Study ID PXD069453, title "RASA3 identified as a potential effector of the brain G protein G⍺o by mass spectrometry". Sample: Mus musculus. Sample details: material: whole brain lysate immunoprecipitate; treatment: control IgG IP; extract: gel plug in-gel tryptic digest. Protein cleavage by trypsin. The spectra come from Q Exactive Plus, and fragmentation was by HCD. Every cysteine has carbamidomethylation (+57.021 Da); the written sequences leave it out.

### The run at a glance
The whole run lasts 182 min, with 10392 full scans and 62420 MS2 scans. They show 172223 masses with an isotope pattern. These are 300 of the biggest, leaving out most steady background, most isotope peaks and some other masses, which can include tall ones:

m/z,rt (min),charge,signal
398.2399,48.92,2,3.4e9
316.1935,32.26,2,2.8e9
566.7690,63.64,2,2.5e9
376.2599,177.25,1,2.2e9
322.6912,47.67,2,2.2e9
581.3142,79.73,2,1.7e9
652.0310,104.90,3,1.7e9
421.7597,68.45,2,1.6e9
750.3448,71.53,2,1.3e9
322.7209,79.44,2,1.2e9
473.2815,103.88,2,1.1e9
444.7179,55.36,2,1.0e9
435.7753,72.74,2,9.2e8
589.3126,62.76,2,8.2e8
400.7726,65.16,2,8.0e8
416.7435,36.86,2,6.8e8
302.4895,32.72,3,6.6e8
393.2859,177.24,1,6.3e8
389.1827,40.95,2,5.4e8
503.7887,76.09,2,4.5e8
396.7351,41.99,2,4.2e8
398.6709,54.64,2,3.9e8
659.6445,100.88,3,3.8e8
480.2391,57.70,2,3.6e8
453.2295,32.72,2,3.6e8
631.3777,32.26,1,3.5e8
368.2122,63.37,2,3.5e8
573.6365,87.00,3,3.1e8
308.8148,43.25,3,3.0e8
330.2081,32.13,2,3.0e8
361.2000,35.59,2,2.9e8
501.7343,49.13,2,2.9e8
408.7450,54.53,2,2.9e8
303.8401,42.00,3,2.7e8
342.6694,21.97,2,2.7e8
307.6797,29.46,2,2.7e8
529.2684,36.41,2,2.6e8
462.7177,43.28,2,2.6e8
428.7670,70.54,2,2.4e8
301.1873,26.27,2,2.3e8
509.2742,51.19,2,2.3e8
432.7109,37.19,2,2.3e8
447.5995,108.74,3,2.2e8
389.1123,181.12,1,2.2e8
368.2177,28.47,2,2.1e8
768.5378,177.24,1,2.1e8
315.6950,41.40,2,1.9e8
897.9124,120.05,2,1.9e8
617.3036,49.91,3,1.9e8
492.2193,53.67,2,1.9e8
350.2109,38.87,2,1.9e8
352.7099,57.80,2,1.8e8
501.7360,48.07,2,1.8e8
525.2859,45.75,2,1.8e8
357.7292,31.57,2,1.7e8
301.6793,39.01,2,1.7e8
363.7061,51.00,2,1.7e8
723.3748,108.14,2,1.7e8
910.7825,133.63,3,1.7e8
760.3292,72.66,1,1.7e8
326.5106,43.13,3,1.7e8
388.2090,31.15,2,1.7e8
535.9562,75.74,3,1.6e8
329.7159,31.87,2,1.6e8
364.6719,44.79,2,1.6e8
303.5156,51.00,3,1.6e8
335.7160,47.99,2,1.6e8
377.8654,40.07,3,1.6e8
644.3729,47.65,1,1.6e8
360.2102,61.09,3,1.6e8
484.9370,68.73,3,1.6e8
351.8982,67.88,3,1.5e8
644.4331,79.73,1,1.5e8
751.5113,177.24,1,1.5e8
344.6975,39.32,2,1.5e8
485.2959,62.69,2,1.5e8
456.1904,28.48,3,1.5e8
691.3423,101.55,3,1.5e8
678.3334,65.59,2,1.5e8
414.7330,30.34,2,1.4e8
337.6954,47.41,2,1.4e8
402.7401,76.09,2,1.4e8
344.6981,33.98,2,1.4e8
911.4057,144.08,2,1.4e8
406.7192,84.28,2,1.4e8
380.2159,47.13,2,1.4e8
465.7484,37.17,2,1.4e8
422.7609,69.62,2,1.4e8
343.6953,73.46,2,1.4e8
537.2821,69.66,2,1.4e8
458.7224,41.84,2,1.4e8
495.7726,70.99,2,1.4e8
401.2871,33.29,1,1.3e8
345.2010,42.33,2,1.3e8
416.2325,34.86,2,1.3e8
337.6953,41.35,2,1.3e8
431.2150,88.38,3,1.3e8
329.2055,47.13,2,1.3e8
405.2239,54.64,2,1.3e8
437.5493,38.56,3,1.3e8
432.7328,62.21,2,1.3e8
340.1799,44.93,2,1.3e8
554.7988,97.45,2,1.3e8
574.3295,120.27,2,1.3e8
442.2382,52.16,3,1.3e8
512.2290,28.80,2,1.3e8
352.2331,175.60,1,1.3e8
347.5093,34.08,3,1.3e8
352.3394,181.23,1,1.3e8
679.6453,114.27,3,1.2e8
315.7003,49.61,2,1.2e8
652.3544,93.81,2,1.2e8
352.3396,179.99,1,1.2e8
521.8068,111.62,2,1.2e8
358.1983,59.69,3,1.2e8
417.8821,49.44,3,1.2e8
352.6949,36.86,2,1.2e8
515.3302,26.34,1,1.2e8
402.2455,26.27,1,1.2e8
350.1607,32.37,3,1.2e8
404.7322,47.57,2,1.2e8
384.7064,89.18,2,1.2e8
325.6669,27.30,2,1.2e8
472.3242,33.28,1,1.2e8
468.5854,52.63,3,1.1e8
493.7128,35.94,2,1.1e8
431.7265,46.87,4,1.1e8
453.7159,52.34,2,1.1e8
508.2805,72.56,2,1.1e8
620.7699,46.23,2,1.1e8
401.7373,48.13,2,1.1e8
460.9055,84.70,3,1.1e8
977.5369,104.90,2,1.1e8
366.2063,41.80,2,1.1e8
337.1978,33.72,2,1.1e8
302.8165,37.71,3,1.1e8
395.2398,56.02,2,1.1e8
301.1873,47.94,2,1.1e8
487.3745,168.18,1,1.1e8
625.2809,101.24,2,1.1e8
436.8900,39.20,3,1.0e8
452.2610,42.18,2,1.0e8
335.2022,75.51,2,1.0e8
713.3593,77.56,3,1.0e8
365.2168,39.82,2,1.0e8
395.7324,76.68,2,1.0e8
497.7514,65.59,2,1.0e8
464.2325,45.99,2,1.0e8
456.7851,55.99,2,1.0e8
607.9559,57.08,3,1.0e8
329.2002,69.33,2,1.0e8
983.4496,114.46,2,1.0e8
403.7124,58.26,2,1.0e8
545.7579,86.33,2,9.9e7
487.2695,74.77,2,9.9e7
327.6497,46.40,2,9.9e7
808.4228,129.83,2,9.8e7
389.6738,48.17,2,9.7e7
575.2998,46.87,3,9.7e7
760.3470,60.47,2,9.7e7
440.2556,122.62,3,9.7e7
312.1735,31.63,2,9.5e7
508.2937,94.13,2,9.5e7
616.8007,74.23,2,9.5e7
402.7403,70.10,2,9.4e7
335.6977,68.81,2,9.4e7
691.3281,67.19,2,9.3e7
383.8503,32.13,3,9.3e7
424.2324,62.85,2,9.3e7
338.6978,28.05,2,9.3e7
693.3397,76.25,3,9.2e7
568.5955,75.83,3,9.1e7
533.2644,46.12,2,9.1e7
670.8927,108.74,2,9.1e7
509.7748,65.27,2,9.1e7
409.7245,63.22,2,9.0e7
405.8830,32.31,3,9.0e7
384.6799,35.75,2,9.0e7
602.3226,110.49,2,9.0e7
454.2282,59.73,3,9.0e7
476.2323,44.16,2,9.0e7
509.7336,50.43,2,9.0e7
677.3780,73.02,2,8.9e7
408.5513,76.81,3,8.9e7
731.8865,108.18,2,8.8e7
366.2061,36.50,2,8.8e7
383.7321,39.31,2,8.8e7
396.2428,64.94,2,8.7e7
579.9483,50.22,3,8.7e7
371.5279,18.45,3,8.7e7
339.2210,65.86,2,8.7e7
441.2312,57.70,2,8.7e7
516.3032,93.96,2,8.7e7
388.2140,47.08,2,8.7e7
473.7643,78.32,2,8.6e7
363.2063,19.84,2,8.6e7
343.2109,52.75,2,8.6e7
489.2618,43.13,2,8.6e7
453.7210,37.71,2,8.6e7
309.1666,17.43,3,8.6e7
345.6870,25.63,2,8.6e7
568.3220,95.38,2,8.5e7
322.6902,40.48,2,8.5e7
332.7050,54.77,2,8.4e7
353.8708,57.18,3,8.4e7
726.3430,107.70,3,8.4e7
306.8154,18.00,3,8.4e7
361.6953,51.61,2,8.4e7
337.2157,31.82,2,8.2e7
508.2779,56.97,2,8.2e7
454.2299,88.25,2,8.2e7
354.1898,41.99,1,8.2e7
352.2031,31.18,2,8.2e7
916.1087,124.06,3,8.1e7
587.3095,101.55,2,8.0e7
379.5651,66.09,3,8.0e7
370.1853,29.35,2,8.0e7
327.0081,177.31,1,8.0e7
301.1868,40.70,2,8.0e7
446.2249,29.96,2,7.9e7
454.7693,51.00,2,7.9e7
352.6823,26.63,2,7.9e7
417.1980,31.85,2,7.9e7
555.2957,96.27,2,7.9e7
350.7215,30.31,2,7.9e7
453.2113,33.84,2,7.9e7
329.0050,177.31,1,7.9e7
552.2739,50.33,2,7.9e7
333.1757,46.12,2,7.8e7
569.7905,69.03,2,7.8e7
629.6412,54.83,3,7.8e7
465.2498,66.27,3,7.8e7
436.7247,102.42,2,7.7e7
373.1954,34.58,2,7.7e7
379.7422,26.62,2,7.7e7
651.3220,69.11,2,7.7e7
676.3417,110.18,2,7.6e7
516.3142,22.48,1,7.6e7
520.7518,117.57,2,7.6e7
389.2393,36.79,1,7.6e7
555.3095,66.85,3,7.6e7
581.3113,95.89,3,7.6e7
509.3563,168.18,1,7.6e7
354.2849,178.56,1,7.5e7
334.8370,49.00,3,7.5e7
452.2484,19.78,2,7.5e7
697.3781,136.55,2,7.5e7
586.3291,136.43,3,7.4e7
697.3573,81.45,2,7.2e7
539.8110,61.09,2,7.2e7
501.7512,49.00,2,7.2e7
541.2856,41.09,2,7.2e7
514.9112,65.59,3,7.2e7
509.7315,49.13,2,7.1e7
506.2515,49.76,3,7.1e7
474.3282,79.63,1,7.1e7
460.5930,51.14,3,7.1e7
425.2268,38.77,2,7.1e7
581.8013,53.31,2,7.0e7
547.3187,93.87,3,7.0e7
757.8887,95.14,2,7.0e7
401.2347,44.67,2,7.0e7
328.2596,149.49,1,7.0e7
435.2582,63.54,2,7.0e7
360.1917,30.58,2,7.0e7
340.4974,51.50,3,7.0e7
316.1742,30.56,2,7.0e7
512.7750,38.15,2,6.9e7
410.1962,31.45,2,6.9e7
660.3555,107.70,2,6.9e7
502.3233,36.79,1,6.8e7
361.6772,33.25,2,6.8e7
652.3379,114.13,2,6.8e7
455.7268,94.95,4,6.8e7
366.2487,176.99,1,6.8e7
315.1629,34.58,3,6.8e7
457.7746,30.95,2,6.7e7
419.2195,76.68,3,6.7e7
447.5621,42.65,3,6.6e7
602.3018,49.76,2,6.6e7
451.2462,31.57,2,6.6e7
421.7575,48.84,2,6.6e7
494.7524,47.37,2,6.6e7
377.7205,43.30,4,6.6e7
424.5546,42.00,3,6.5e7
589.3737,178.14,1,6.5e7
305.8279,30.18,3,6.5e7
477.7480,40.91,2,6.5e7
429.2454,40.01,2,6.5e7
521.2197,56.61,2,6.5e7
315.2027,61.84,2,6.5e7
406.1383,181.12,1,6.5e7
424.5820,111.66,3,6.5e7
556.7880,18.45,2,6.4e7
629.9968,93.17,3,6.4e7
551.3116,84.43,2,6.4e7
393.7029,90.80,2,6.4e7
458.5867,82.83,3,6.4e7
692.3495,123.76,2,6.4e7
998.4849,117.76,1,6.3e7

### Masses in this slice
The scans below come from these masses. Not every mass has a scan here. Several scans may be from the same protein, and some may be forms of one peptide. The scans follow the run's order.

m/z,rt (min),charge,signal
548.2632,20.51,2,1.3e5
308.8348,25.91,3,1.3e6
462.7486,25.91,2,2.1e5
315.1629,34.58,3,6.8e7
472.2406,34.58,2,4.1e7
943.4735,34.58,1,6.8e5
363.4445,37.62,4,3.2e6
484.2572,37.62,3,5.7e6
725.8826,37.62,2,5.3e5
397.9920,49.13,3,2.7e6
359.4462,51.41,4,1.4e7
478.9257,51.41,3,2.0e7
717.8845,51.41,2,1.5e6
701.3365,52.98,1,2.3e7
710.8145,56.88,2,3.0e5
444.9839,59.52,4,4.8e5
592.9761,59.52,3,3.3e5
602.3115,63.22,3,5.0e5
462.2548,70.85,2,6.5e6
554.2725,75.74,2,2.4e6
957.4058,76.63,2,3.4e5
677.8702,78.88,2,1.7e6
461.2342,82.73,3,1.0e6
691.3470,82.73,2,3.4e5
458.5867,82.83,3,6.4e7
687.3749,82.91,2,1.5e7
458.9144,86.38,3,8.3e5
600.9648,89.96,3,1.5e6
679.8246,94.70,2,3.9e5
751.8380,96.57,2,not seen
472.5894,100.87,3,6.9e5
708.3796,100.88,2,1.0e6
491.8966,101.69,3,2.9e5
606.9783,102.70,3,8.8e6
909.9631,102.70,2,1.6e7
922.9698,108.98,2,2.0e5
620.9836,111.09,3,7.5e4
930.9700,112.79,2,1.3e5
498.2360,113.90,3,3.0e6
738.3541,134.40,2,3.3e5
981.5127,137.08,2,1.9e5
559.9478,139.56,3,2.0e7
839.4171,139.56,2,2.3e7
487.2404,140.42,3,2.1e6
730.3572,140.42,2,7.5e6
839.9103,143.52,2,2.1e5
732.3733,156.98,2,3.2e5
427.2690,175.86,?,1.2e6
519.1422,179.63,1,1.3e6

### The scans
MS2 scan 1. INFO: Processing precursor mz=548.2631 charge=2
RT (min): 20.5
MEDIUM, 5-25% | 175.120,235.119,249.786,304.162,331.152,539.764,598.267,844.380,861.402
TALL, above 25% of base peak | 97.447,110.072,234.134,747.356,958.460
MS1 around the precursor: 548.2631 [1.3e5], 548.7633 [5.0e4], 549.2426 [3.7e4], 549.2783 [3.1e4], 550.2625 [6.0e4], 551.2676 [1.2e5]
Candidates:
1. HPNSVQEER (confidence 0.99)
Explained peaks: imm(H) (110.072), y1+ (175.120), b2+ (235.119), y2+ (304.162), b3-H2O+ (331.152), y6+ (747.356), y7-NH3+ (844.380), y7+ (861.402), y8+ (958.460)

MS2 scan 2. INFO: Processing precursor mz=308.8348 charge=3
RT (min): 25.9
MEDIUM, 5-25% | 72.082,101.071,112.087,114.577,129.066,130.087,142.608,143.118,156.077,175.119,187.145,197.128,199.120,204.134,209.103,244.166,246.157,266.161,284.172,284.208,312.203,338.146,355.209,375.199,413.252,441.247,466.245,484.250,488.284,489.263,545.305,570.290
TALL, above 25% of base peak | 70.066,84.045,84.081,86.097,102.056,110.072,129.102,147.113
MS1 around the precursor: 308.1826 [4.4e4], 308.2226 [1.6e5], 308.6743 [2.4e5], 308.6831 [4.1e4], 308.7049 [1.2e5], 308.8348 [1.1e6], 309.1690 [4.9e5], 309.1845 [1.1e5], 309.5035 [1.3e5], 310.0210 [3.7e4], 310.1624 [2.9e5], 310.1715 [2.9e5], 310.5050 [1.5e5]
Candidates:
1. (+42.01)-RLEEAHK (confidence 0.85)
2. something else (confidence 0.15)
Explained peaks: imm(E-H2O) (84.045), imm(K-NH3) (84.081), imm(L/I) (86.097), imm(E) (102.056), imm(H) (110.072), imm(R-NH3) (112.087), y1-H2O+ (129.102), y1-NH3+ (130.087), y1+ (147.113), b1+ (199.120), y2-H2O+ (266.161), y2+ (284.172), a2+ (284.208), b2+ (312.203), int(EAH) (338.146), y3+ (355.209), a3+ (413.252), b3+ (441.247), y4-H2O+ (466.245), y4+ (484.250), b4+ (570.290)

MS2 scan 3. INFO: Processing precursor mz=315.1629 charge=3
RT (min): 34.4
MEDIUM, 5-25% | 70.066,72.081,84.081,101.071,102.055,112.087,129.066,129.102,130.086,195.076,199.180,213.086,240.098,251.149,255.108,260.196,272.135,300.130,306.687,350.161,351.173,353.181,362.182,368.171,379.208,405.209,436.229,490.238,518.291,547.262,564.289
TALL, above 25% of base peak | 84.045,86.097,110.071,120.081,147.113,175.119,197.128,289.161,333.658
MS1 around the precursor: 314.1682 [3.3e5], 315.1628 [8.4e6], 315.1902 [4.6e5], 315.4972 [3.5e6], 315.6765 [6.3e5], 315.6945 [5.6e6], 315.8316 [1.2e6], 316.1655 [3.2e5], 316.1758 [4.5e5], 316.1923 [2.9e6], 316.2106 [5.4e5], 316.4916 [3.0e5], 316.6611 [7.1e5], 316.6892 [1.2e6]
Candidates:
1. EIHQFNR (confidence 0.99)
Explained peaks: imm(E-H2O) (84.045), imm(L/I) (86.097), imm(Q) (101.071), a1+ (102.055), imm(H) (110.071), imm(R-NH3) (112.087), imm(F) (120.081), y1+ (175.119), int(IH) (251.149), y2-NH3+ (272.135), y2+ (289.161), y5++ (351.173), b3-H2O+ (362.182), int(IHQ) (379.208), y3+ (436.229), b4-H2O+ (490.238), y4-NH3+ (547.262), y4+ (564.289)

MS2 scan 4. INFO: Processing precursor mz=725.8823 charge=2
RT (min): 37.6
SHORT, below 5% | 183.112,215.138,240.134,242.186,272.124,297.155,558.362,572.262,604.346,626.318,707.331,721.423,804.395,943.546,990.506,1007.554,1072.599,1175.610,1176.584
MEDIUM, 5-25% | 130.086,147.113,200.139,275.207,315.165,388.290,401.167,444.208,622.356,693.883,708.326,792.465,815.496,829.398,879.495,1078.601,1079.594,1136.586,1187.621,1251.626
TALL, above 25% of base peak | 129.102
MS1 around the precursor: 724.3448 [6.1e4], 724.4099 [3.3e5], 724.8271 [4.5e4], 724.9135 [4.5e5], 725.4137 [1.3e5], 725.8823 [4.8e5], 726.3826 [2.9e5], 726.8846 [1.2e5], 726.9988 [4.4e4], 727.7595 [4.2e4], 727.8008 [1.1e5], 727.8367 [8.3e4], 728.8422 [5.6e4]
Candidates:
1. AKDEQSAVSM(+15.99)LKK (confidence 0.99)
Explained peaks: y1-H2O+ (129.102), y1-NH3+ (130.086), y1+ (147.113), b2-NH3+ (183.112), b2+ (200.139), int(LK) (242.186), y2+ (275.207), b3-H2O+ (297.155), b3+ (315.165), y3+ (388.290), b4+ (444.208), y5-CH4SO+ (558.362), b5+ (572.262), y5-H2O+ (604.346), y5+ (622.356), y11++ (626.318), parent-CH4SO++ (693.883), y6+ (721.423), y7+ (792.465), y8-CH4SO+ (815.496), b8+ (829.398), y8+ (879.495), y9+ (1007.554), y10-CH4SO+ (1072.599), y10+ (1136.586), y11-CH4SO+ (1187.621), y11+ (1251.626)

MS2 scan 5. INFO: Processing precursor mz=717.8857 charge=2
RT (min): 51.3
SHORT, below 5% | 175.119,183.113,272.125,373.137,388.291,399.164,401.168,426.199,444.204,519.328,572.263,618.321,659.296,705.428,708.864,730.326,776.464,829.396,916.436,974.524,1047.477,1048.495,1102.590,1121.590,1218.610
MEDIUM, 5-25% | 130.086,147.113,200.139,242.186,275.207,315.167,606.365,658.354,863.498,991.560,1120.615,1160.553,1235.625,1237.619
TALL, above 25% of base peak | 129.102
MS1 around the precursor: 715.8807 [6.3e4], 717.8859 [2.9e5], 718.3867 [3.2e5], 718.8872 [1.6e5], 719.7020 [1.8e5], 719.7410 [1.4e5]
Relative to scan 4, the neutral mass is about 15.99 Da lighter. The peaks in common include that scan's b2+, b3+, b4+, b5+, b8+, y1+, y2+ and y3+. Moved by the same mass: that scan's y5+ to 606.365, y6+ to 705.428, y7+ to 776.464, y8+ to 863.498, y9+ to 991.560.
Candidates:
1. AKDEQSAVSMLKK (confidence 0.99)
Explained peaks: y1-H2O+ (129.102), y1-NH3+ (130.086), y1+ (147.113), b2-NH3+ (183.113), b2+ (200.139), int(LK) (242.186), y2+ (275.207), b3+ (315.167), int(DEQ) (373.137), y3+ (388.291), b4-H2O+ (426.199), b4+ (444.204), y4+ (519.328), b5+ (572.263), y5+ (606.365), y11++ (618.321), b6+ (659.296), y6+ (705.428), b7+ (730.326), y7+ (776.464), b8+ (829.396), y8+ (863.498), b9+ (916.436), y9-NH3+ (974.524), y9+ (991.560), b10+ (1047.477), y10-H2O+ (1102.590), y10+ (1120.615), b11+ (1160.553), y11-NH3+ (1218.610), y11+ (1235.625)

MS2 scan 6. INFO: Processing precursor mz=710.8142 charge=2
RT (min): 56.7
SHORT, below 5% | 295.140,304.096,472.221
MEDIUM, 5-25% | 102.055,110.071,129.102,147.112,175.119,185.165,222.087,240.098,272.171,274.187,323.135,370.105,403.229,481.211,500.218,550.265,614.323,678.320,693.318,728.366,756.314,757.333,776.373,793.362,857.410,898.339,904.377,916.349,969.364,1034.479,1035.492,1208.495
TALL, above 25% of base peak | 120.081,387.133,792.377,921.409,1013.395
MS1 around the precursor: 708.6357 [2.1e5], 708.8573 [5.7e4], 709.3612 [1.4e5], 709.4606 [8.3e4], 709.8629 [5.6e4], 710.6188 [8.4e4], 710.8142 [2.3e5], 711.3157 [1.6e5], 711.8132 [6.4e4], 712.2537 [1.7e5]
Candidates:
1. (-17.03)-QQM(+15.99)LENQM(+15.99)EVR (confidence 0.99)
Explained peaks: imm(E) (102.055), y1+ (175.119), b2-H2O+ (222.087), b2+ (240.098), y2+ (274.187), b3-CH4SO+ (323.135), b3-NH3+ (370.105), b3+ (387.133), y3+ (403.229), a4+ (472.221), b4+ (500.218), y4+ (550.265), y5-CH4SO+ (614.323), y5+ (678.320), y6-CH4SO+ (728.366), y7-CH4SO+ (857.410), y7-NH3+ (904.377), y7+ (921.409)
Looks chimeric with: LHGEGCEDAFPCSSTCSSK, charge 3, m/z 710.28; its peaks: y1+ (147.112), y4+ (481.211), y7+ (756.314), b8+ (898.339), y8+ (916.349), y9+ (1013.395)

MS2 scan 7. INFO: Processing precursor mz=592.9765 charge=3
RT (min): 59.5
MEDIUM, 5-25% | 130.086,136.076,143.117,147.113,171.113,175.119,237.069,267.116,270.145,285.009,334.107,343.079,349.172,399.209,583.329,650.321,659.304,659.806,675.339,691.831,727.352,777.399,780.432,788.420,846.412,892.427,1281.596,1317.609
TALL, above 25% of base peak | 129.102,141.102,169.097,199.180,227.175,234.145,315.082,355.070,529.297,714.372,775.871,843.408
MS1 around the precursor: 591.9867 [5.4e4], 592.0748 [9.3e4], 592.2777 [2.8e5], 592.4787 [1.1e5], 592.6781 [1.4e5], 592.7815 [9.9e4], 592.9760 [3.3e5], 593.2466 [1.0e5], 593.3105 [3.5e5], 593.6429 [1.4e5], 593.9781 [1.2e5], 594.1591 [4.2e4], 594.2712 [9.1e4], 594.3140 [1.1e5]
Candidates:
1. IIPATQEEDRFKDSK (confidence 0.99)
Explained peaks: y1-H2O+ (129.102), y1-NH3+ (130.086), y1+ (147.113), a2+ (199.180), b2+ (227.175), y2+ (234.145), int(PAT) (270.145), y3+ (349.172), y11++ (691.831), y12++ (727.352), y13++ (775.871), y6+ (780.432), y10+ (1281.596)

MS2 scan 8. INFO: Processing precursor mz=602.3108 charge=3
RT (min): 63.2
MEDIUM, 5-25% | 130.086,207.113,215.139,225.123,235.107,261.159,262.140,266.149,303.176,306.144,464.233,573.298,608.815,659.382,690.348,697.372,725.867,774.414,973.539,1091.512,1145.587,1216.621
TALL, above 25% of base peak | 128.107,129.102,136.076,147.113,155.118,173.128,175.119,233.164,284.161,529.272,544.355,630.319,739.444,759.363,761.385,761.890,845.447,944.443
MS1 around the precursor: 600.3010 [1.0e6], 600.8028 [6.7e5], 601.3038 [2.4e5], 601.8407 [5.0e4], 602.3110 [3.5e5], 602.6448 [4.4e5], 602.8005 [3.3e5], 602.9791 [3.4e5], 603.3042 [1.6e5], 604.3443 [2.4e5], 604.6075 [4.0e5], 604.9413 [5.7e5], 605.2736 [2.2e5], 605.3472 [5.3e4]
Candidates:
1. (+42.01)-LQAAYAGDKADDIQKR (confidence 0.75)
2. something else (confidence 0.25)
Explained peaks: a1+ (128.107), imm(Y) (136.076), y1+ (175.119), int(AY-CO) (207.113), int(AY) (235.107), b2-H2O+ (266.149), b2+ (284.161), int(AAY) (306.144), y4+ (544.355), y10++ (573.298), y11++ (608.815), y5+ (659.382), y12++ (690.348), y13++ (725.867), y14++ (761.385), y14++ 13C (761.890), y6+ (774.414), y7+ (845.447), y8+ (973.539), y10+ (1145.587), y11+ (1216.621)

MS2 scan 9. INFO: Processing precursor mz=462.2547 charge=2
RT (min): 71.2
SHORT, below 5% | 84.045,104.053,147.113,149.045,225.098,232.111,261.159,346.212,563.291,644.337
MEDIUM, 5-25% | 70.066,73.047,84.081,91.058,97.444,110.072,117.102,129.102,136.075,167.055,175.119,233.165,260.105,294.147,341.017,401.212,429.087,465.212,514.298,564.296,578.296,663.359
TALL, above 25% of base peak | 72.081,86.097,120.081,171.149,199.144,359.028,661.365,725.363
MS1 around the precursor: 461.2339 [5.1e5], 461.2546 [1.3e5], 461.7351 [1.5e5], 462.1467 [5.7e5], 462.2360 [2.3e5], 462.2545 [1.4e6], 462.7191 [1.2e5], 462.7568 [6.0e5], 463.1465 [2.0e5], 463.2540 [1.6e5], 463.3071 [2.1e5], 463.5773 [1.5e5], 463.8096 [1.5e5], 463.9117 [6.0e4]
Candidates:
1. VVFLGNM(+15.99)K (confidence 0.99)
Explained peaks: imm(V) (72.081), imm(K-NH3) (84.081), imm(L/I) (86.097), imm(M) (104.053), imm(F) (120.081), y1-H2O+ (129.102), y1+ (147.113), a2+ (171.149), b2+ (199.144), int(FL-CO) (233.165), int(FL) (261.159), y2+ (294.147), b3+ (346.212), y4-CH4SO+ (401.212), y4+ (465.212), y5-CH4SO+ (514.298), y5+ (578.296), y6-CH4SO+ (661.365), y6+ (725.363)

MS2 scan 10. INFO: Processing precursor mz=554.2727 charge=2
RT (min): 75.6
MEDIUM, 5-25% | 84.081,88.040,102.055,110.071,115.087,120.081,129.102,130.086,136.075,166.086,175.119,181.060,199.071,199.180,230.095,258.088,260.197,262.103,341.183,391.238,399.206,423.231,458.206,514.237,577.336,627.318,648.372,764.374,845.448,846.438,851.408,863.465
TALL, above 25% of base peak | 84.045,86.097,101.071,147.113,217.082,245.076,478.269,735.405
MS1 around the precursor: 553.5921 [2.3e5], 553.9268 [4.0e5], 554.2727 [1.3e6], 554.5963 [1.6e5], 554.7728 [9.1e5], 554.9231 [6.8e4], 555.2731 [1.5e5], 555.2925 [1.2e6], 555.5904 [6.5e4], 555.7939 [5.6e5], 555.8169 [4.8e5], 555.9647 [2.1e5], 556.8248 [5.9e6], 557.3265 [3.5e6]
Candidates:
1. DEQSAVSMLK (confidence 0.99)
Explained peaks: imm(E-H2O) (84.045), imm(K-NH3) (84.081), imm(L/I) (86.097), a1+ (88.040), imm(Q) (101.071), imm(E) (102.055), y1-H2O+ (129.102), y1-NH3+ (130.086), y1+ (147.113), a2+ (217.082), b2+ (245.076), y2+ (260.197), y3+ (391.238), y8-H2O++ (423.231), y4+ (478.269), y5+ (577.336), y6+ (648.372), y7+ (735.405), y8-H2O+ (845.448), y8-NH3+ (846.438), y8+ (863.465)

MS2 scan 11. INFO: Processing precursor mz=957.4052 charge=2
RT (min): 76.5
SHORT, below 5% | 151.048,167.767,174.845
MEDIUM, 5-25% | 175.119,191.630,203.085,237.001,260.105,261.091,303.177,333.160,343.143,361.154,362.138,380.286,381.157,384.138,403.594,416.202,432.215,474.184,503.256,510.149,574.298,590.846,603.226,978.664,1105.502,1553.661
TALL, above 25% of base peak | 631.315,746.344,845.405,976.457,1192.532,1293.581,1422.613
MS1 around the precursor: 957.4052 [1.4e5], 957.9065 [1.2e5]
Candidates:
1. MAGTMETSEMVN(+0.98)GAAEQR (confidence 0.99)
Explained peaks: y1+ (175.119), b2+ (203.085), b3+ (260.105), int(ME) (261.091), y2+ (303.177), a4+ (333.160), b4-H2O+ (343.143), b4+ (361.154), int(TME) (362.138), y3+ (432.215), b5-H2O+ (474.184), y4+ (503.256), y5+ (574.298), b6-H2O+ (603.226), y6+ (631.315), y7+ (746.344), y8+ (845.405), y9+ (976.457), y10+ (1105.502), y11+ (1192.532), y12+ (1293.581), y13+ (1422.613), y14+ (1553.661)

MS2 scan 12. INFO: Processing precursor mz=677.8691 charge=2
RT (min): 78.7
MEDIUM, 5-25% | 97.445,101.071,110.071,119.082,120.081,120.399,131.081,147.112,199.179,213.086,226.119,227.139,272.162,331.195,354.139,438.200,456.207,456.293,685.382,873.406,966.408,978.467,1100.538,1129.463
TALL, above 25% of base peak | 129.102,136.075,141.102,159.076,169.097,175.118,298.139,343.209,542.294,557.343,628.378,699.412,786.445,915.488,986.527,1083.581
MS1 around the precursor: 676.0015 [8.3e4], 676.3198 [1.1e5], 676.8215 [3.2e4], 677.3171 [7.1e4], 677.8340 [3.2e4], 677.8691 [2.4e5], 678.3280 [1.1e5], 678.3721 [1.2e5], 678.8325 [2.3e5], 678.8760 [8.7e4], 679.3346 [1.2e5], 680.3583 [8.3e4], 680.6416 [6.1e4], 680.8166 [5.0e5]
Candidates:
1. SALPAQ(+0.98)SAATLPAR (confidence 0.99)
Explained peaks: a2+ (131.081), int(PA-CO) (141.102), b2+ (159.076), int(PA) (169.097), y1+ (175.118), b3+ (272.162), int(PAQ(+0.98)) (298.139), y3+ (343.209), int(PAQ(+0.98)SA) (456.207), y4+ (456.293), y11++ (542.294), y5+ (557.343), y6+ (628.378), y7+ (699.412), y8+ (786.445), y9+ (915.488), y10+ (986.527), y11+ (1083.581)

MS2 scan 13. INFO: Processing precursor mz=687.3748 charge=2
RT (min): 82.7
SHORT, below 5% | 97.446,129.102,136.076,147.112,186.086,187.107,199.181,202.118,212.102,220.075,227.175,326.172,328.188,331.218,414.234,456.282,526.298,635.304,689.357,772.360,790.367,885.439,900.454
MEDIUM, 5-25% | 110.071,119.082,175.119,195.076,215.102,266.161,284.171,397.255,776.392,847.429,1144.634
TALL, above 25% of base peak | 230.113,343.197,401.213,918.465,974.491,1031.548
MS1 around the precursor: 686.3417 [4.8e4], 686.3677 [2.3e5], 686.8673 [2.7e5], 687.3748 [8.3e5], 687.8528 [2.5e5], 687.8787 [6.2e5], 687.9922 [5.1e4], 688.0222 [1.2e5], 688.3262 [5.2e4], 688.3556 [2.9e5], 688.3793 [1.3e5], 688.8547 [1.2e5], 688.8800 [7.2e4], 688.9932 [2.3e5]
Candidates:
1. TQILAASYELHK (confidence 0.99)
Explained peaks: imm(H) (110.071), y1-H2O+ (129.102), imm(Y) (136.076), y1+ (147.112), int(IL-CO) (199.181), a2+ (202.118), b2-H2O+ (212.102), int(IL) (227.175), b2+ (230.113), y2-H2O+ (266.161), y2+ (284.171), b3-NH3+ (326.172), b3+ (343.197), y3+ (397.255), b4+ (456.282), y4+ (526.298), y5+ (689.357), y6+ (776.392), y7+ (847.429), y8-H2O+ (900.454), y8+ (918.465), y9+ (1031.548), y10+ (1144.634)

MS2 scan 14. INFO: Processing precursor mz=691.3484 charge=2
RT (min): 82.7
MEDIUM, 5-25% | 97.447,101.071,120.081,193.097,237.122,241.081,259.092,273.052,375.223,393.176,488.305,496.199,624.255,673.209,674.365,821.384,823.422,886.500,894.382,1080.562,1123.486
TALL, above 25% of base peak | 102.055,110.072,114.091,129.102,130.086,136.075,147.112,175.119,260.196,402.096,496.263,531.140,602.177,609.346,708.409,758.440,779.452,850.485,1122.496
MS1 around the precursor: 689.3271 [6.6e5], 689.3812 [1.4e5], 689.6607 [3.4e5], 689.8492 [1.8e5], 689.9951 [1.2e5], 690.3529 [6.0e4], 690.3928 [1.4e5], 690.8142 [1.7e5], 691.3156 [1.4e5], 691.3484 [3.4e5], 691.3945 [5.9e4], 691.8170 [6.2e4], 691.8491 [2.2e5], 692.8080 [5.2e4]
Candidates:
1. (+42.01)-VCGHQGNVLDIK (confidence 0.85)
2. something else (confidence 0.15)
Explained peaks: imm(Q) (101.071), imm(H) (110.072), a1+ (114.091), y1-H2O+ (129.102), y1-NH3+ (130.086), y1+ (147.112), y2+ (260.196), y3+ (375.223), y4+ (488.305), b4+ (496.199), b5+ (624.255), y7+ (758.440), y8+ (886.500), b8+ (894.382), b10+ (1122.496)

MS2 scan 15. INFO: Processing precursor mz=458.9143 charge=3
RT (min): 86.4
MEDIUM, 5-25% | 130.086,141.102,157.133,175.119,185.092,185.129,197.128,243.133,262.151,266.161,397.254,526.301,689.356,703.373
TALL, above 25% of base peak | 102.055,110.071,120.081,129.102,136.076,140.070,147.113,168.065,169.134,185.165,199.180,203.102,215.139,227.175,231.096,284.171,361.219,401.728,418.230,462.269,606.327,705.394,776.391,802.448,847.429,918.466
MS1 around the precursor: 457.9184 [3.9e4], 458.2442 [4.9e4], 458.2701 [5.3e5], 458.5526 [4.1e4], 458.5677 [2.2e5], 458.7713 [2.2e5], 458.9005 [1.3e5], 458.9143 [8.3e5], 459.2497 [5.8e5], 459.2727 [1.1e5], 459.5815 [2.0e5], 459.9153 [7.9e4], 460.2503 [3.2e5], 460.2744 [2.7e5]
Compared with scan 13, this peptide measures about 0.99 Da heavier. Recurring here: that scan's y1+, y2+, y3+, y4+, y5+, y6+, y7+ and y8+. Shifted by that mass: scan 13's b2+ to 231.096.
Candidates:
1. TQ(+0.98)ILAASYELHK (confidence 0.99)
Explained peaks: imm(E) (102.055), imm(H) (110.071), y1-H2O+ (129.102), y1-NH3+ (130.086), imm(Y) (136.076), y1+ (147.113), a2+ (203.102), b2+ (231.096), y2-H2O+ (266.161), y2+ (284.171), y3+ (397.254), y4+ (526.301), y5+ (689.356), y6+ (776.391), y7+ (847.429), y8+ (918.466)

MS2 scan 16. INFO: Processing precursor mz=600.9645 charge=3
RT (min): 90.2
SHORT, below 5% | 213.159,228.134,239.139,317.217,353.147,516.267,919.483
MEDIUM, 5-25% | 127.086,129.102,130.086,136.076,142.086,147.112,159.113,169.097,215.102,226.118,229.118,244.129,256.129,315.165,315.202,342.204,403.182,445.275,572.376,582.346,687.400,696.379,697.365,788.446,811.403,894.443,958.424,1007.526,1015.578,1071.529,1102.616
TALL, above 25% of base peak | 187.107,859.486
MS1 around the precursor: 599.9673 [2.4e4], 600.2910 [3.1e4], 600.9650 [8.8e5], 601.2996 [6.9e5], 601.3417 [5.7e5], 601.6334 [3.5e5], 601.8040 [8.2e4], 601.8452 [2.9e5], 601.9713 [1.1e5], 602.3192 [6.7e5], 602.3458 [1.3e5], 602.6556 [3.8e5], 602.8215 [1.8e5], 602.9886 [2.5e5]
Candidates:
1. DVSSVELLM(+15.99)N(+0.98)NHQGIK (confidence 0.65)
2. DVSSVELLM(+15.99)NN(+0.98)HQGIK (confidence 0.30)
Too few site-determining ions to place the modification firmly.
Explained peaks, assuming the first: y1-H2O+ (129.102), y1-NH3+ (130.086), y1+ (147.112), y3++ (159.113), a2+ (187.107), b2+ (215.102), int(VE) (229.118), y3+ (317.217), int(VEL) (342.204), int(SSVE) (403.182), y4+ (445.275), y6+ (696.379), y7+ (811.403), y8-CH4SO+ (894.443), y8+ (958.424), y9-CH4SO+ (1007.526), y9+ (1071.529)

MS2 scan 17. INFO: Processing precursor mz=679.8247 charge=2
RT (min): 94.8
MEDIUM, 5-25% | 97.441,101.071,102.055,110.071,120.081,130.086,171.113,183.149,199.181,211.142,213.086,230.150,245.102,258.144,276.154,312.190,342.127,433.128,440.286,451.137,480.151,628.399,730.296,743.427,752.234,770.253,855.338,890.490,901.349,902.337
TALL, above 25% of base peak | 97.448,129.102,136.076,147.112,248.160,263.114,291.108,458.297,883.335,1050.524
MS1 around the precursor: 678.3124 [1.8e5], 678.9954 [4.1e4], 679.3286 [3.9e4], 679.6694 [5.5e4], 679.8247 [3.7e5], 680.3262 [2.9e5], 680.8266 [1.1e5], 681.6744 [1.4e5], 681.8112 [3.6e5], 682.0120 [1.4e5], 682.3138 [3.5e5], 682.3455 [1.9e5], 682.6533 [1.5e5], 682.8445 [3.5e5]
Candidates:
1. (+42.01)-EHCFDGIPITK (confidence 0.70)
2. something else (confidence 0.30)
Explained peaks: imm(E) (102.055), imm(H) (110.071), imm(F) (120.081), y1-H2O+ (129.102), y1-NH3+ (130.086), y1+ (147.112), int(GI) (171.113), int(IP-CO) (183.149), int(IP) (211.142), y2-H2O+ (230.150), y2+ (248.160), b2-H2O+ (291.108), int(PIT) (312.190), y4-H2O+ (440.286), b3-H2O+ (451.137), y4+ (458.297), int(CFDG) (480.151), y6+ (628.399), y7+ (743.427), b6-H2O+ (770.253), b7-H2O+ (883.335), y8+ (890.490), b7+ (901.349), y9+ (1050.524)

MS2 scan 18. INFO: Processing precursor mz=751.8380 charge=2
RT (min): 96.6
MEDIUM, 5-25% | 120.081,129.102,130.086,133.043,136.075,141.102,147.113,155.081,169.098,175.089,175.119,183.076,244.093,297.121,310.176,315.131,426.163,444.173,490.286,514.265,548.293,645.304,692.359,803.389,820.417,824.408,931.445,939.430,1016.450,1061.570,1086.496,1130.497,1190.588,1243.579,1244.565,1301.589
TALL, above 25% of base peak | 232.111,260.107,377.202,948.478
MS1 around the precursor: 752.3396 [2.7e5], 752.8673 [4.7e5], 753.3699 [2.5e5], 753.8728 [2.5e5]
Candidates:
1. CVINNQEMGFYK (confidence 0.99)
Explained peaks: imm(F) (120.081), y1-H2O+ (129.102), y1-NH3+ (130.086), a1+ (133.043), imm(Y) (136.075), y1+ (147.113), a2+ (232.111), b2+ (260.107), y2+ (310.176), y4+ (514.265), y5+ (645.304), y8+ (1016.450), y9+ (1130.497), y10+ (1243.579)

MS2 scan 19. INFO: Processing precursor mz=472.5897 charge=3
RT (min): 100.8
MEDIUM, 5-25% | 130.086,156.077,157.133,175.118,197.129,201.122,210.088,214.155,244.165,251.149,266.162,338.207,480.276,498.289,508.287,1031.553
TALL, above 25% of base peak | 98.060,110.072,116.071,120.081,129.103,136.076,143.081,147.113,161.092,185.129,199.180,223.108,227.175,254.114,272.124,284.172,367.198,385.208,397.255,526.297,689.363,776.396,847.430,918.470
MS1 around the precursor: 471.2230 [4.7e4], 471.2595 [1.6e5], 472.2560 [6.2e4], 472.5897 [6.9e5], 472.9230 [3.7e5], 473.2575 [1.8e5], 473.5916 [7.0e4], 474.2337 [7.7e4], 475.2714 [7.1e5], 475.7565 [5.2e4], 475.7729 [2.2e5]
Relative to scan 13, this peptide measures about 42.01 Da heavier. The peaks in common include scan 13's y2+, y3+, y4+, y5+, y6+, y7+, y8+ and y9+. Moved by the same mass: scan 13's b2+ to 272.124, b3+ to 385.208, b4+ to 498.289.
Candidates:
1. (+42.01)-TQILAASYELHK (confidence 0.90)
Explained peaks: imm(H) (110.072), a1+ (116.071), y1-H2O+ (129.103), y1-NH3+ (130.086), imm(Y) (136.076), int(AA) (143.081), y1+ (147.113), int(LA-CO) (157.133), int(LA) (185.129), int(IL-CO) (199.180), int(IL) (227.175), int(LH) (251.149), b2-H2O+ (254.114), y2-H2O+ (266.162), b2+ (272.124), y2+ (284.172), b3-H2O+ (367.198), b3+ (385.208), y3+ (397.255), b4-H2O+ (480.276), b4+ (498.289), y4-H2O+ (508.287), y4+ (526.297), y5+ (689.363), y6+ (776.396), y7+ (847.430), y8+ (918.470), y9+ (1031.553)

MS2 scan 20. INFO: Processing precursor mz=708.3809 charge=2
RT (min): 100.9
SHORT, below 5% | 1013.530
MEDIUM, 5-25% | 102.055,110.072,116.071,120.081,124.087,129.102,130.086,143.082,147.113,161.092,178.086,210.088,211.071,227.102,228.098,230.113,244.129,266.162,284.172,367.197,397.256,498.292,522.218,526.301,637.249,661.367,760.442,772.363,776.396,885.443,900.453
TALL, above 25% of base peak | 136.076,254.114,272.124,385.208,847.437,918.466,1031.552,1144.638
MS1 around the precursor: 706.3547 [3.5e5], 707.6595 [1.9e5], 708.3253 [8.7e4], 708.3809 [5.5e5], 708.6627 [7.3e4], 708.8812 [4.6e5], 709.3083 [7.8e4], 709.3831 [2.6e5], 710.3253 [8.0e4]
Same neutral mass as scan 19, at another charge and at about the same time. Recurring here: that scan's y1+, y2+, y3+, y4+, y6+, y7+, y8+ and y9+.
Candidates:
1. (+42.01)-TQILAASYELHK (confidence 0.85)
2. something else (confidence 0.15)
Explained peaks: imm(E) (102.055), imm(H) (110.072), a1+ (116.071), y1-H2O+ (129.102), y1-NH3+ (130.086), imm(Y) (136.076), int(AA) (143.082), y1+ (147.113), int(AAS) (230.113), a2+ (244.129), b2-H2O+ (254.114), y2-H2O+ (266.162), b2+ (272.124), y2+ (284.172), b3-H2O+ (367.197), b3+ (385.208), y3+ (397.256), b4+ (498.292), y4+ (526.301), y6+ (776.396), y7+ (847.437), y8-H2O+ (900.453), y8+ (918.466), y9+ (1031.552), y10+ (1144.638)

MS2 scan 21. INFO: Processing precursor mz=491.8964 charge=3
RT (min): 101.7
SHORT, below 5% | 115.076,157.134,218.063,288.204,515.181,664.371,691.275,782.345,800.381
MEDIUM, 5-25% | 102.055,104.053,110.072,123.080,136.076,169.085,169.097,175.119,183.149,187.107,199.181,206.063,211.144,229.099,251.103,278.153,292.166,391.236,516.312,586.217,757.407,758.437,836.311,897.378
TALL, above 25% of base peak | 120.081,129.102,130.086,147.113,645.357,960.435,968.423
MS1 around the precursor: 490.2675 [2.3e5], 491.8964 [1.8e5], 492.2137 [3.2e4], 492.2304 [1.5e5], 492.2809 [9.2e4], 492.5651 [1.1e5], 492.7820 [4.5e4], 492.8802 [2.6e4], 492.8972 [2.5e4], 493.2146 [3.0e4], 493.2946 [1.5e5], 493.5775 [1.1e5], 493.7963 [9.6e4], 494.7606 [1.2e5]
Candidates: unknown

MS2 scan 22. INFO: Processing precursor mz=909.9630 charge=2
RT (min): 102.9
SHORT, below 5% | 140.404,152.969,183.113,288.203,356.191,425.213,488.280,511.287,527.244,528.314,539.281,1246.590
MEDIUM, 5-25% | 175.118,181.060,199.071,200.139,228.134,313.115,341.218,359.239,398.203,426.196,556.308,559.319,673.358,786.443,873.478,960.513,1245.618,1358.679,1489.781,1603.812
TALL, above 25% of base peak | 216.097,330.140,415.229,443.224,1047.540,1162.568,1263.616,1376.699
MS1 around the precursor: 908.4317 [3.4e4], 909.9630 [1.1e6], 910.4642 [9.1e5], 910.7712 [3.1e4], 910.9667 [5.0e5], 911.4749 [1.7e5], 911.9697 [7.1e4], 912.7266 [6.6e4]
Candidates:
1. SQNIITDSSSLNAEAIR (confidence 0.99)
Explained peaks: y1+ (175.118), b2-NH3+ (199.071), int(NI-CO) (200.139), b2+ (216.097), int(NI) (228.134), y2+ (288.203), b3-NH3+ (313.115), b3+ (330.140), int(NII) (341.218), int(QNI) (356.191), y3+ (359.239), a4+ (415.229), b4-H2O+ (425.213), b4-NH3+ (426.196), b4+ (443.224), y4+ (488.280), a5+ (528.314), b5-NH3+ (539.281), b5+ (556.308), y5+ (559.319), y6+ (673.358), y7+ (786.443), y8+ (873.478), y9+ (960.513), y10+ (1047.540), y11+ (1162.568), y12-NH3+ (1246.590), y12+ (1263.616), y13-H2O+ (1358.679), y13+ (1376.699), y14+ (1489.781), y15+ (1603.812)

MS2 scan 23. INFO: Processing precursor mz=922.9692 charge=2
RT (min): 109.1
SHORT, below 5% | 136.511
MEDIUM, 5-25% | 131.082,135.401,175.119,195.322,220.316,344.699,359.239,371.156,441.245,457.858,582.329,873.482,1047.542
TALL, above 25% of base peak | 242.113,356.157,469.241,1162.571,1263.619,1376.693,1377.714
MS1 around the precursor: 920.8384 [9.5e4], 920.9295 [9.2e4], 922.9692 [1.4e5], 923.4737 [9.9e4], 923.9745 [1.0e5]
Compared with scan 22, this peptide measures about 26.01 Da heavier. Shared peaks include that scan's y1+, y3+, y8+, y10+, y11+, y12+ and y13+. Moved by the same mass: scan 22's b2+ to 242.113, b3+ to 356.157, b4+ to 469.241, b5+ to 582.329.
Candidates:
1. (+26.02)-SQNIITDSSSLNAEAIR (confidence 0.85)
2. something else (confidence 0.15)
Explained peaks: y1+ (175.119), b2+ (242.113), b3+ (356.157), y3+ (359.239), a4+ (441.245), b4+ (469.241), b5+ (582.329), y8+ (873.482), y10+ (1047.542), y11+ (1162.571), y12+ (1263.619), y13+ (1376.693)

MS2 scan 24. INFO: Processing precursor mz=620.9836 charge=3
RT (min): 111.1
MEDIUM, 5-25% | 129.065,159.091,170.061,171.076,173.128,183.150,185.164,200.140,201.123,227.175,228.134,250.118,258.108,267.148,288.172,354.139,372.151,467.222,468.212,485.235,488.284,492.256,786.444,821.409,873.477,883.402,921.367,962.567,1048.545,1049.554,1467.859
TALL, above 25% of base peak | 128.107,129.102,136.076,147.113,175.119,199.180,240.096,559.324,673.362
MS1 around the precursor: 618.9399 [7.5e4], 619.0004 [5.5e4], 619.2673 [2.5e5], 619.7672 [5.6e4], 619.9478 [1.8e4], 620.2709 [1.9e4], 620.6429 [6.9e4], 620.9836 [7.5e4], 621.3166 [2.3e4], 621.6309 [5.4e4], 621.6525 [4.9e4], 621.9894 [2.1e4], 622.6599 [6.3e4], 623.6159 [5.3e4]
Relative to scan 22, this peptide measures about 42.02 Da heavier. Shared peaks include scan 22's y1+, y4+, y5+, y6+, y7+ and y8+. Moved by the same mass: scan 22's b2+ to 258.108, b3+ to 372.151, b4+ to 485.235.
Candidates:
1. (+42.01)-SQNIITDSSSLNAEAIR (confidence 0.80)
2. something else (confidence 0.20)
Explained peaks: y1+ (175.119), b2-H2O+ (240.096), b2+ (258.108), b3-H2O+ (354.139), b3+ (372.151), b4-H2O+ (467.222), b4-NH3+ (468.212), b4+ (485.235), y4+ (488.284), y5+ (559.324), y6+ (673.362), y7+ (786.444), y8+ (873.477)

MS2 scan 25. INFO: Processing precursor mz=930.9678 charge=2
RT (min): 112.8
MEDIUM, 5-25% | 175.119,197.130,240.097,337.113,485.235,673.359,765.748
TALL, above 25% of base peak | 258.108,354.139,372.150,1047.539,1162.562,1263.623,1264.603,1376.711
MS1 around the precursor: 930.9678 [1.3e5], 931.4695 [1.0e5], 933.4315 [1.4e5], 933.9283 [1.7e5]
Against scan 22, this peptide measures about 42.01 Da heavier. The peaks in common include that scan's y1+, y6+, y10+, y11+, y12+ and y13+. Shifted by that mass: scan 22's b2+ to 258.108, b3+ to 372.150, b4+ to 485.235.
Candidates:
1. (+42.01)-SQNIITDSSSLNAEAIR (confidence 0.85)
2. something else (confidence 0.15)
Explained peaks: y1+ (175.119), b2-H2O+ (240.097), b2+ (258.108), b3-H2O+ (354.139), b3+ (372.150), b4+ (485.235), y6+ (673.359), y10+ (1047.539), y11+ (1162.562), y12+ (1263.623), y13+ (1376.711)

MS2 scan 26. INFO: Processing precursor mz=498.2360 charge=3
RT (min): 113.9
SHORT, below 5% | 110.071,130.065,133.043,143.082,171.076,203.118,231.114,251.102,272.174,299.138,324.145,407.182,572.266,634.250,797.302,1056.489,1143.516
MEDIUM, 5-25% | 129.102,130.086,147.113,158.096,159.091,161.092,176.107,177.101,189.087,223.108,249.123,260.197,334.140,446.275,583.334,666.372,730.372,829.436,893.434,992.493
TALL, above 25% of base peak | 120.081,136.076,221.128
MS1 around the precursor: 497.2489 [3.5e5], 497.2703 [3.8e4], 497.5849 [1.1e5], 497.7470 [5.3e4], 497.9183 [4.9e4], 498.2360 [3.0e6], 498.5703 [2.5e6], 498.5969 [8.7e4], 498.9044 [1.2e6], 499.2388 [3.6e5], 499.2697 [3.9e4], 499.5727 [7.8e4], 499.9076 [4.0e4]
Candidates:
1. TFTSYWM(+15.99)QWVK (confidence 0.75)
2. TFTSYW(+15.99)MQWVK (confidence 0.10)
3. TFTSYWMQW(+15.99)VK (confidence 0.10)
Too few site-determining ions to place the modification firmly.
Explained peaks, assuming the first: imm(F) (120.081), y1-H2O+ (129.102), y1-NH3+ (130.086), imm(Y) (136.076), y1+ (147.113), imm(W) (159.091), int(TS-CO) (161.092), int(TS-H2O) (171.076), int(TS) (189.087), a2+ (221.128), int(SY-CO) (223.108), b2-H2O+ (231.114), b2+ (249.123), int(SY) (251.102), y8++ (572.266), y6-CH4SO+ (829.436), y6+ (893.434), y7-CH4SO+ (992.493), y7+ (1056.489), y8+ (1143.516)

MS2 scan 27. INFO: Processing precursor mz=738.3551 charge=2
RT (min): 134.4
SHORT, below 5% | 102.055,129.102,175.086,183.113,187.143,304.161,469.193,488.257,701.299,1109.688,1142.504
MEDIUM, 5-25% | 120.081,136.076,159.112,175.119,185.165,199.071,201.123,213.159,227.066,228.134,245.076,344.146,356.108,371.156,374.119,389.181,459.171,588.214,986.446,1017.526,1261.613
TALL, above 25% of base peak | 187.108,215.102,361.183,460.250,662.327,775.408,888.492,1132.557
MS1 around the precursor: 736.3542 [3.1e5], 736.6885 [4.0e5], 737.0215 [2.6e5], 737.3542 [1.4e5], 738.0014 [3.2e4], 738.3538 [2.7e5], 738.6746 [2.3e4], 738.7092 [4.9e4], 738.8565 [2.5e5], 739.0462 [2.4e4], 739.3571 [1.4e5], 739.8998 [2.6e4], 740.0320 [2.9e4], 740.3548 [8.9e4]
Candidates:
1. DVEDEILW(+15.99)VGER (confidence 0.90)
Explained peaks: imm(E) (102.055), y1+ (175.119), a2+ (187.108), b2+ (215.102), int(ED-H2O) (227.066), int(ED) (245.076), y2+ (304.161), b3+ (344.146), int(EDE-H2O) (356.108), y3+ (361.183), int(EDE) (374.119), b4+ (459.171), y4+ (460.250), b5+ (588.214), y5+ (662.327), b6+ (701.299), y6+ (775.408), y7+ (888.492), y8+ (1017.526), y9+ (1132.557), y10+ (1261.613)

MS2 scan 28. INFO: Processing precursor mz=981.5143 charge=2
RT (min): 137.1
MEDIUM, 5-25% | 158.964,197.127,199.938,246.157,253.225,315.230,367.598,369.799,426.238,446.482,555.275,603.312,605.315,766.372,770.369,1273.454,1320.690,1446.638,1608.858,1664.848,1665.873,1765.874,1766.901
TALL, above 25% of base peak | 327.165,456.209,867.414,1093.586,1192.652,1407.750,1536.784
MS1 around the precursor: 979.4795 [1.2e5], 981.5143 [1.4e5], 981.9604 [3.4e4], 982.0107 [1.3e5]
Candidates:
1. VPTGAESQVLLTYEEVAR (confidence 0.99)
Explained peaks: b2+ (197.127), y2+ (246.157), int(PTGA) (327.165), b5+ (426.238), int(PTGAE) (456.209), b6+ (555.275), y5+ (603.312), y6+ (766.372), b8+ (770.369), y7+ (867.414), y9+ (1093.586), y10+ (1192.652), y11+ (1320.690), y12+ (1407.750), y13+ (1536.784), y15+ (1664.848), y16+ (1765.874)

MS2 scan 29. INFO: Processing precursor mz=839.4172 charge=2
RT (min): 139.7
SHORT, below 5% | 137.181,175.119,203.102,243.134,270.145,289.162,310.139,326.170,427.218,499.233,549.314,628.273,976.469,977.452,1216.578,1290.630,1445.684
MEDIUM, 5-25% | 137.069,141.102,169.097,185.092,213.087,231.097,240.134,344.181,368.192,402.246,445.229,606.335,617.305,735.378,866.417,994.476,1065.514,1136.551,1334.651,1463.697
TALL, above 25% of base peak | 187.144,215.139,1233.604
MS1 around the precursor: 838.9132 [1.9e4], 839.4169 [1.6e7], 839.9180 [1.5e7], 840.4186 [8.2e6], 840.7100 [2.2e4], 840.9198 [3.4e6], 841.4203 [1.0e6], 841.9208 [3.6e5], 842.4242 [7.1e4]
Candidates:
1. TLETPAAQMEGFLNR (confidence 0.99)
Explained peaks: int(PA-CO) (141.102), int(PA) (169.097), y1+ (175.119), a2+ (187.144), int(ET-CO) (203.102), int(ET-H2O) (213.087), b2+ (215.139), int(ET) (231.097), int(PAA) (240.134), int(LE) (243.134), int(TPA) (270.145), y2+ (289.162), b3-H2O+ (326.170), b3+ (344.181), int(PAAQ) (368.192), y3+ (402.246), b4-H2O+ (427.218), b4+ (445.229), int(PAAQM) (499.233), y4+ (549.314), y5+ (606.335), y11++ (617.305), int(PAAQME) (628.273), y6+ (735.378), y7+ (866.417), y8-H2O+ (976.469), y8-NH3+ (977.452), y8+ (994.476), y9+ (1065.514), y10+ (1136.551), y11-NH3+ (1216.578), y11+ (1233.604), y12+ (1334.651), y13-H2O+ (1445.684), y13+ (1463.697)

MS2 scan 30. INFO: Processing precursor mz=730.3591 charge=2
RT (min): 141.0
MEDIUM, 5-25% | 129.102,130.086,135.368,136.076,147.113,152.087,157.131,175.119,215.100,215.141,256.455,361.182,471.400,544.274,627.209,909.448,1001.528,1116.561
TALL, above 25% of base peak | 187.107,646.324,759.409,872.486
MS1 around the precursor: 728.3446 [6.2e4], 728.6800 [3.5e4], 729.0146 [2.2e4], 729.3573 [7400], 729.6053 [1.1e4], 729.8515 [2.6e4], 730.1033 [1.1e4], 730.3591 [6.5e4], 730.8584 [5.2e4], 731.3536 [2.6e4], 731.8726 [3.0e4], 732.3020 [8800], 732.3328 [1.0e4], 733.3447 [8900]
Compared with scan 27, this peptide measures about 15.99 Da lighter. Shared peaks include scan 27's b2+, y1+ and y3+. Moved by the same mass: that scan's y5+ to 646.324, y6+ to 759.409, y7+ to 872.486, y8+ to 1001.528, y9+ to 1116.561.
Candidates:
1. DVEDEILWVGER (confidence 0.99)
Explained peaks: y1+ (175.119), a2+ (187.107), b2+ (215.100), y3+ (361.182), y5+ (646.324), y6+ (759.409), y7+ (872.486), y8+ (1001.528), y9+ (1116.561)

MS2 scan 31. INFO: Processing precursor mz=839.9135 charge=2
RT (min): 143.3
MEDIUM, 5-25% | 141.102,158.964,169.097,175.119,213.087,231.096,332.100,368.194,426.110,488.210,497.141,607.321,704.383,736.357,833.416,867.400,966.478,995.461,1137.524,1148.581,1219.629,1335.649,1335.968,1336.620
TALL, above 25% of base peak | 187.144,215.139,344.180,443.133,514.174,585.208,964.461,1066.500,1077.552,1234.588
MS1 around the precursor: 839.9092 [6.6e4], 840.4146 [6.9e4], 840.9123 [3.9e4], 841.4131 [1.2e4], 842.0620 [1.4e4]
Against scan 29, the neutral mass is about 0.99 Da heavier. Shared peaks include scan 29's b2+, b3+ and y1+. Shifted by that mass: that scan's y5+ to 607.321, y6+ to 736.357, y7+ to 867.400, y8+ to 995.461, y9+ to 1066.500.
Candidates:
1. TLETPAAQMEGFLN(+0.98)R (confidence 0.80)
2. something else (confidence 0.20)
Explained peaks: int(PA-CO) (141.102), int(PA) (169.097), y1+ (175.119), a2+ (187.144), int(ET-H2O) (213.087), b2+ (215.139), int(ET) (231.096), b3+ (344.180), int(PAAQ) (368.194), y5+ (607.321), y6+ (736.357), y7+ (867.400), y8+ (995.461), y9+ (1066.500), y10+ (1137.524), y11+ (1234.588), y12+ (1335.649)

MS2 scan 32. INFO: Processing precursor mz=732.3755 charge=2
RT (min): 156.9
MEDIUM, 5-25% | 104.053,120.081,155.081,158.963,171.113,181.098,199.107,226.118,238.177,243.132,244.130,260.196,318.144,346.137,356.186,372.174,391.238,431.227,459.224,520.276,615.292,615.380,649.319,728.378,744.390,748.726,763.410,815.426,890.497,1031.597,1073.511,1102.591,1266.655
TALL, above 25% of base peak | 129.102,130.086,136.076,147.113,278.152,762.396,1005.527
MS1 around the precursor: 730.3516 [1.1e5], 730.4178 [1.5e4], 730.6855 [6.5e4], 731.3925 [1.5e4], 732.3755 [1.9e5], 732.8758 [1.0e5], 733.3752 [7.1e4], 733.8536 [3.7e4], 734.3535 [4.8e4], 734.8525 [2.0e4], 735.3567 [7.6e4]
Candidates:
1. (-17.03)-QAYIDKLEELMK (confidence 0.99)
Explained peaks: imm(M) (104.053), y1-H2O+ (129.102), y1-NH3+ (130.086), imm(Y) (136.076), y1+ (147.113), a2+ (155.081), int(LE) (243.132), int(DK) (244.130), y2+ (278.152), a3+ (318.144), b3+ (346.137), int(LEE) (372.174), y3+ (391.238), a4+ (431.227), b4+ (459.224), y4+ (520.276), y5+ (649.319), y6-H2O+ (744.390), y6+ (762.396), b7+ (815.426), y7+ (890.497), y8+ (1005.527), b9+ (1073.511)

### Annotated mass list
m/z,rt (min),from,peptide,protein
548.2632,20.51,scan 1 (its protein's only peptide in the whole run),HPNSVQEER,Nos1 (rests on one peptide)
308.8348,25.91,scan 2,(+42.01)-RLEEAHK,Sptbn1
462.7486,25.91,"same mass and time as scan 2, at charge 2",(+42.01)-RLEEAHK,Sptbn1
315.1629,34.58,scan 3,EIHQFNR,Sptbn1
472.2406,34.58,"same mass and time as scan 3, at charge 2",EIHQFNR,Sptbn1
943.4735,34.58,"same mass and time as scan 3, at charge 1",EIHQFNR,Sptbn1
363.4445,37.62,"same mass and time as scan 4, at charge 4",AKDEQSAVSM(+15.99)LKK,Sptbn1
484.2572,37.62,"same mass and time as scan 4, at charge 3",AKDEQSAVSM(+15.99)LKK,Sptbn1
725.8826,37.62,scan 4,AKDEQSAVSM(+15.99)LKK,Sptbn1
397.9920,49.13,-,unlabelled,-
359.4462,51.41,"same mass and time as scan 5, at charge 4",AKDEQSAVSMLKK,Sptbn1
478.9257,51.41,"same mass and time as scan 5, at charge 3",AKDEQSAVSMLKK,Sptbn1
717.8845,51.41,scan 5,AKDEQSAVSMLKK,Sptbn1
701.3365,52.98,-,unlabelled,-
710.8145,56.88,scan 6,(-17.03)-QQM(+15.99)LENQM(+15.99)EVR,Sptbn1
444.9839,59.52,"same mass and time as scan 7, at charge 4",IIPATQEEDRFKDSK,Mpp3
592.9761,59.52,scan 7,IIPATQEEDRFKDSK,Mpp3
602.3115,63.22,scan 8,(+42.01)-LQAAYAGDKADDIQKR (uncertain),"Sptbn1, if the peptide is right"
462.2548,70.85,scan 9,VVFLGNM(+15.99)K,Coro2b
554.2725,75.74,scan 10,DEQSAVSMLK,Sptbn1
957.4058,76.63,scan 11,MAGTMETSEMVN(+0.98)GAAEQR,Sptbn1
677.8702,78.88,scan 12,SALPAQ(+0.98)SAATLPAR,Sptbn1
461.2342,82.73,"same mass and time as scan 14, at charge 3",(+42.01)-VCGHQGNVLDIK,Coro2b
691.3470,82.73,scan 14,(+42.01)-VCGHQGNVLDIK,Coro2b
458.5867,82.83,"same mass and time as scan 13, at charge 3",TQILAASYELHK,Sptbn1
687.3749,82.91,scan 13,TQILAASYELHK,Sptbn1
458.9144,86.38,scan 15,TQ(+0.98)ILAASYELHK,Sptbn1
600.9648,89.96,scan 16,DVSSVELLM(+15.99)N(+0.98)NHQGIK (site uncertain),Sptbn1
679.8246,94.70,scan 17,(+42.01)-EHCFDGIPITK (uncertain),"Coro2b, if the peptide is right"
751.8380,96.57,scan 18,CVINNQEMGFYK,Sptbn1
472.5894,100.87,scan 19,(+42.01)-TQILAASYELHK,Sptbn1
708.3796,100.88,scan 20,(+42.01)-TQILAASYELHK,Sptbn1
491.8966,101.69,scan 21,unlabelled,-
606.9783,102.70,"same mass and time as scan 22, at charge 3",SQNIITDSSSLNAEAIR,Sptbn1
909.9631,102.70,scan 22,SQNIITDSSSLNAEAIR,Sptbn1
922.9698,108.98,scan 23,(+26.02)-SQNIITDSSSLNAEAIR,Sptbn1
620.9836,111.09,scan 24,(+42.01)-SQNIITDSSSLNAEAIR (uncertain),"Sptbn1, if the peptide is right"
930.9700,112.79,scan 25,(+42.01)-SQNIITDSSSLNAEAIR,Sptbn1
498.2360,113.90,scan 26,TFTSYWM(+15.99)QWVK (site uncertain),Ighv1-50
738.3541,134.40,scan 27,DVEDEILW(+15.99)VGER,Sptbn1
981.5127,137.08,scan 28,VPTGAESQVLLTYEEVAR,Mpp3
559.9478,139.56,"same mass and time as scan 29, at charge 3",TLETPAAQMEGFLNR,Sptbn1
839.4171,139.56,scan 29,TLETPAAQMEGFLNR,Sptbn1
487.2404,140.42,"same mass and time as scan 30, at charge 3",DVEDEILWVGER,Sptbn1
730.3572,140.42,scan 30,DVEDEILWVGER,Sptbn1
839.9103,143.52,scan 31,TLETPAAQMEGFLN(+0.98)R (uncertain),"Sptbn1, if the peptide is right"
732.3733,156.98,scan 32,(-17.03)-QAYIDKLEELMK,Hsph1
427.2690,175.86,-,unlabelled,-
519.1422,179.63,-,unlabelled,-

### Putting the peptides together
- Scans 2, 3, 4, 5, 6, 10, 11, 12, 13, 15, 16, 18, 19, 20, 22, 23, 25, 27, 29 and 30: 13 peptides of Spectrin beta chain, non-erythrocytic 1 (Sptbn1, Q62261). These scans cover residues 1422-1432, 1486-1504, 1548-1564, 1587-1593, 1621-1633, 1798-1809, 1942-1957, 2140-2157, 2177-2205 and 2226-2237 of its 2363 residues. Scans 8, 24 and 31 may belong here too.
- Scans 7 and 28: 2 peptides of Membrane associated guanylate kinase-like protein (Mpp3, Q6XE40). These scans cover residues 214-228 and 359-376 of its 585 residues.
- Scans 9 and 14: 2 peptides of Coronin-2B (Coro2b, Q8BH44). These scans cover residues 83-94 and 228-235 of its 480 residues. Scan 17 may belong here too.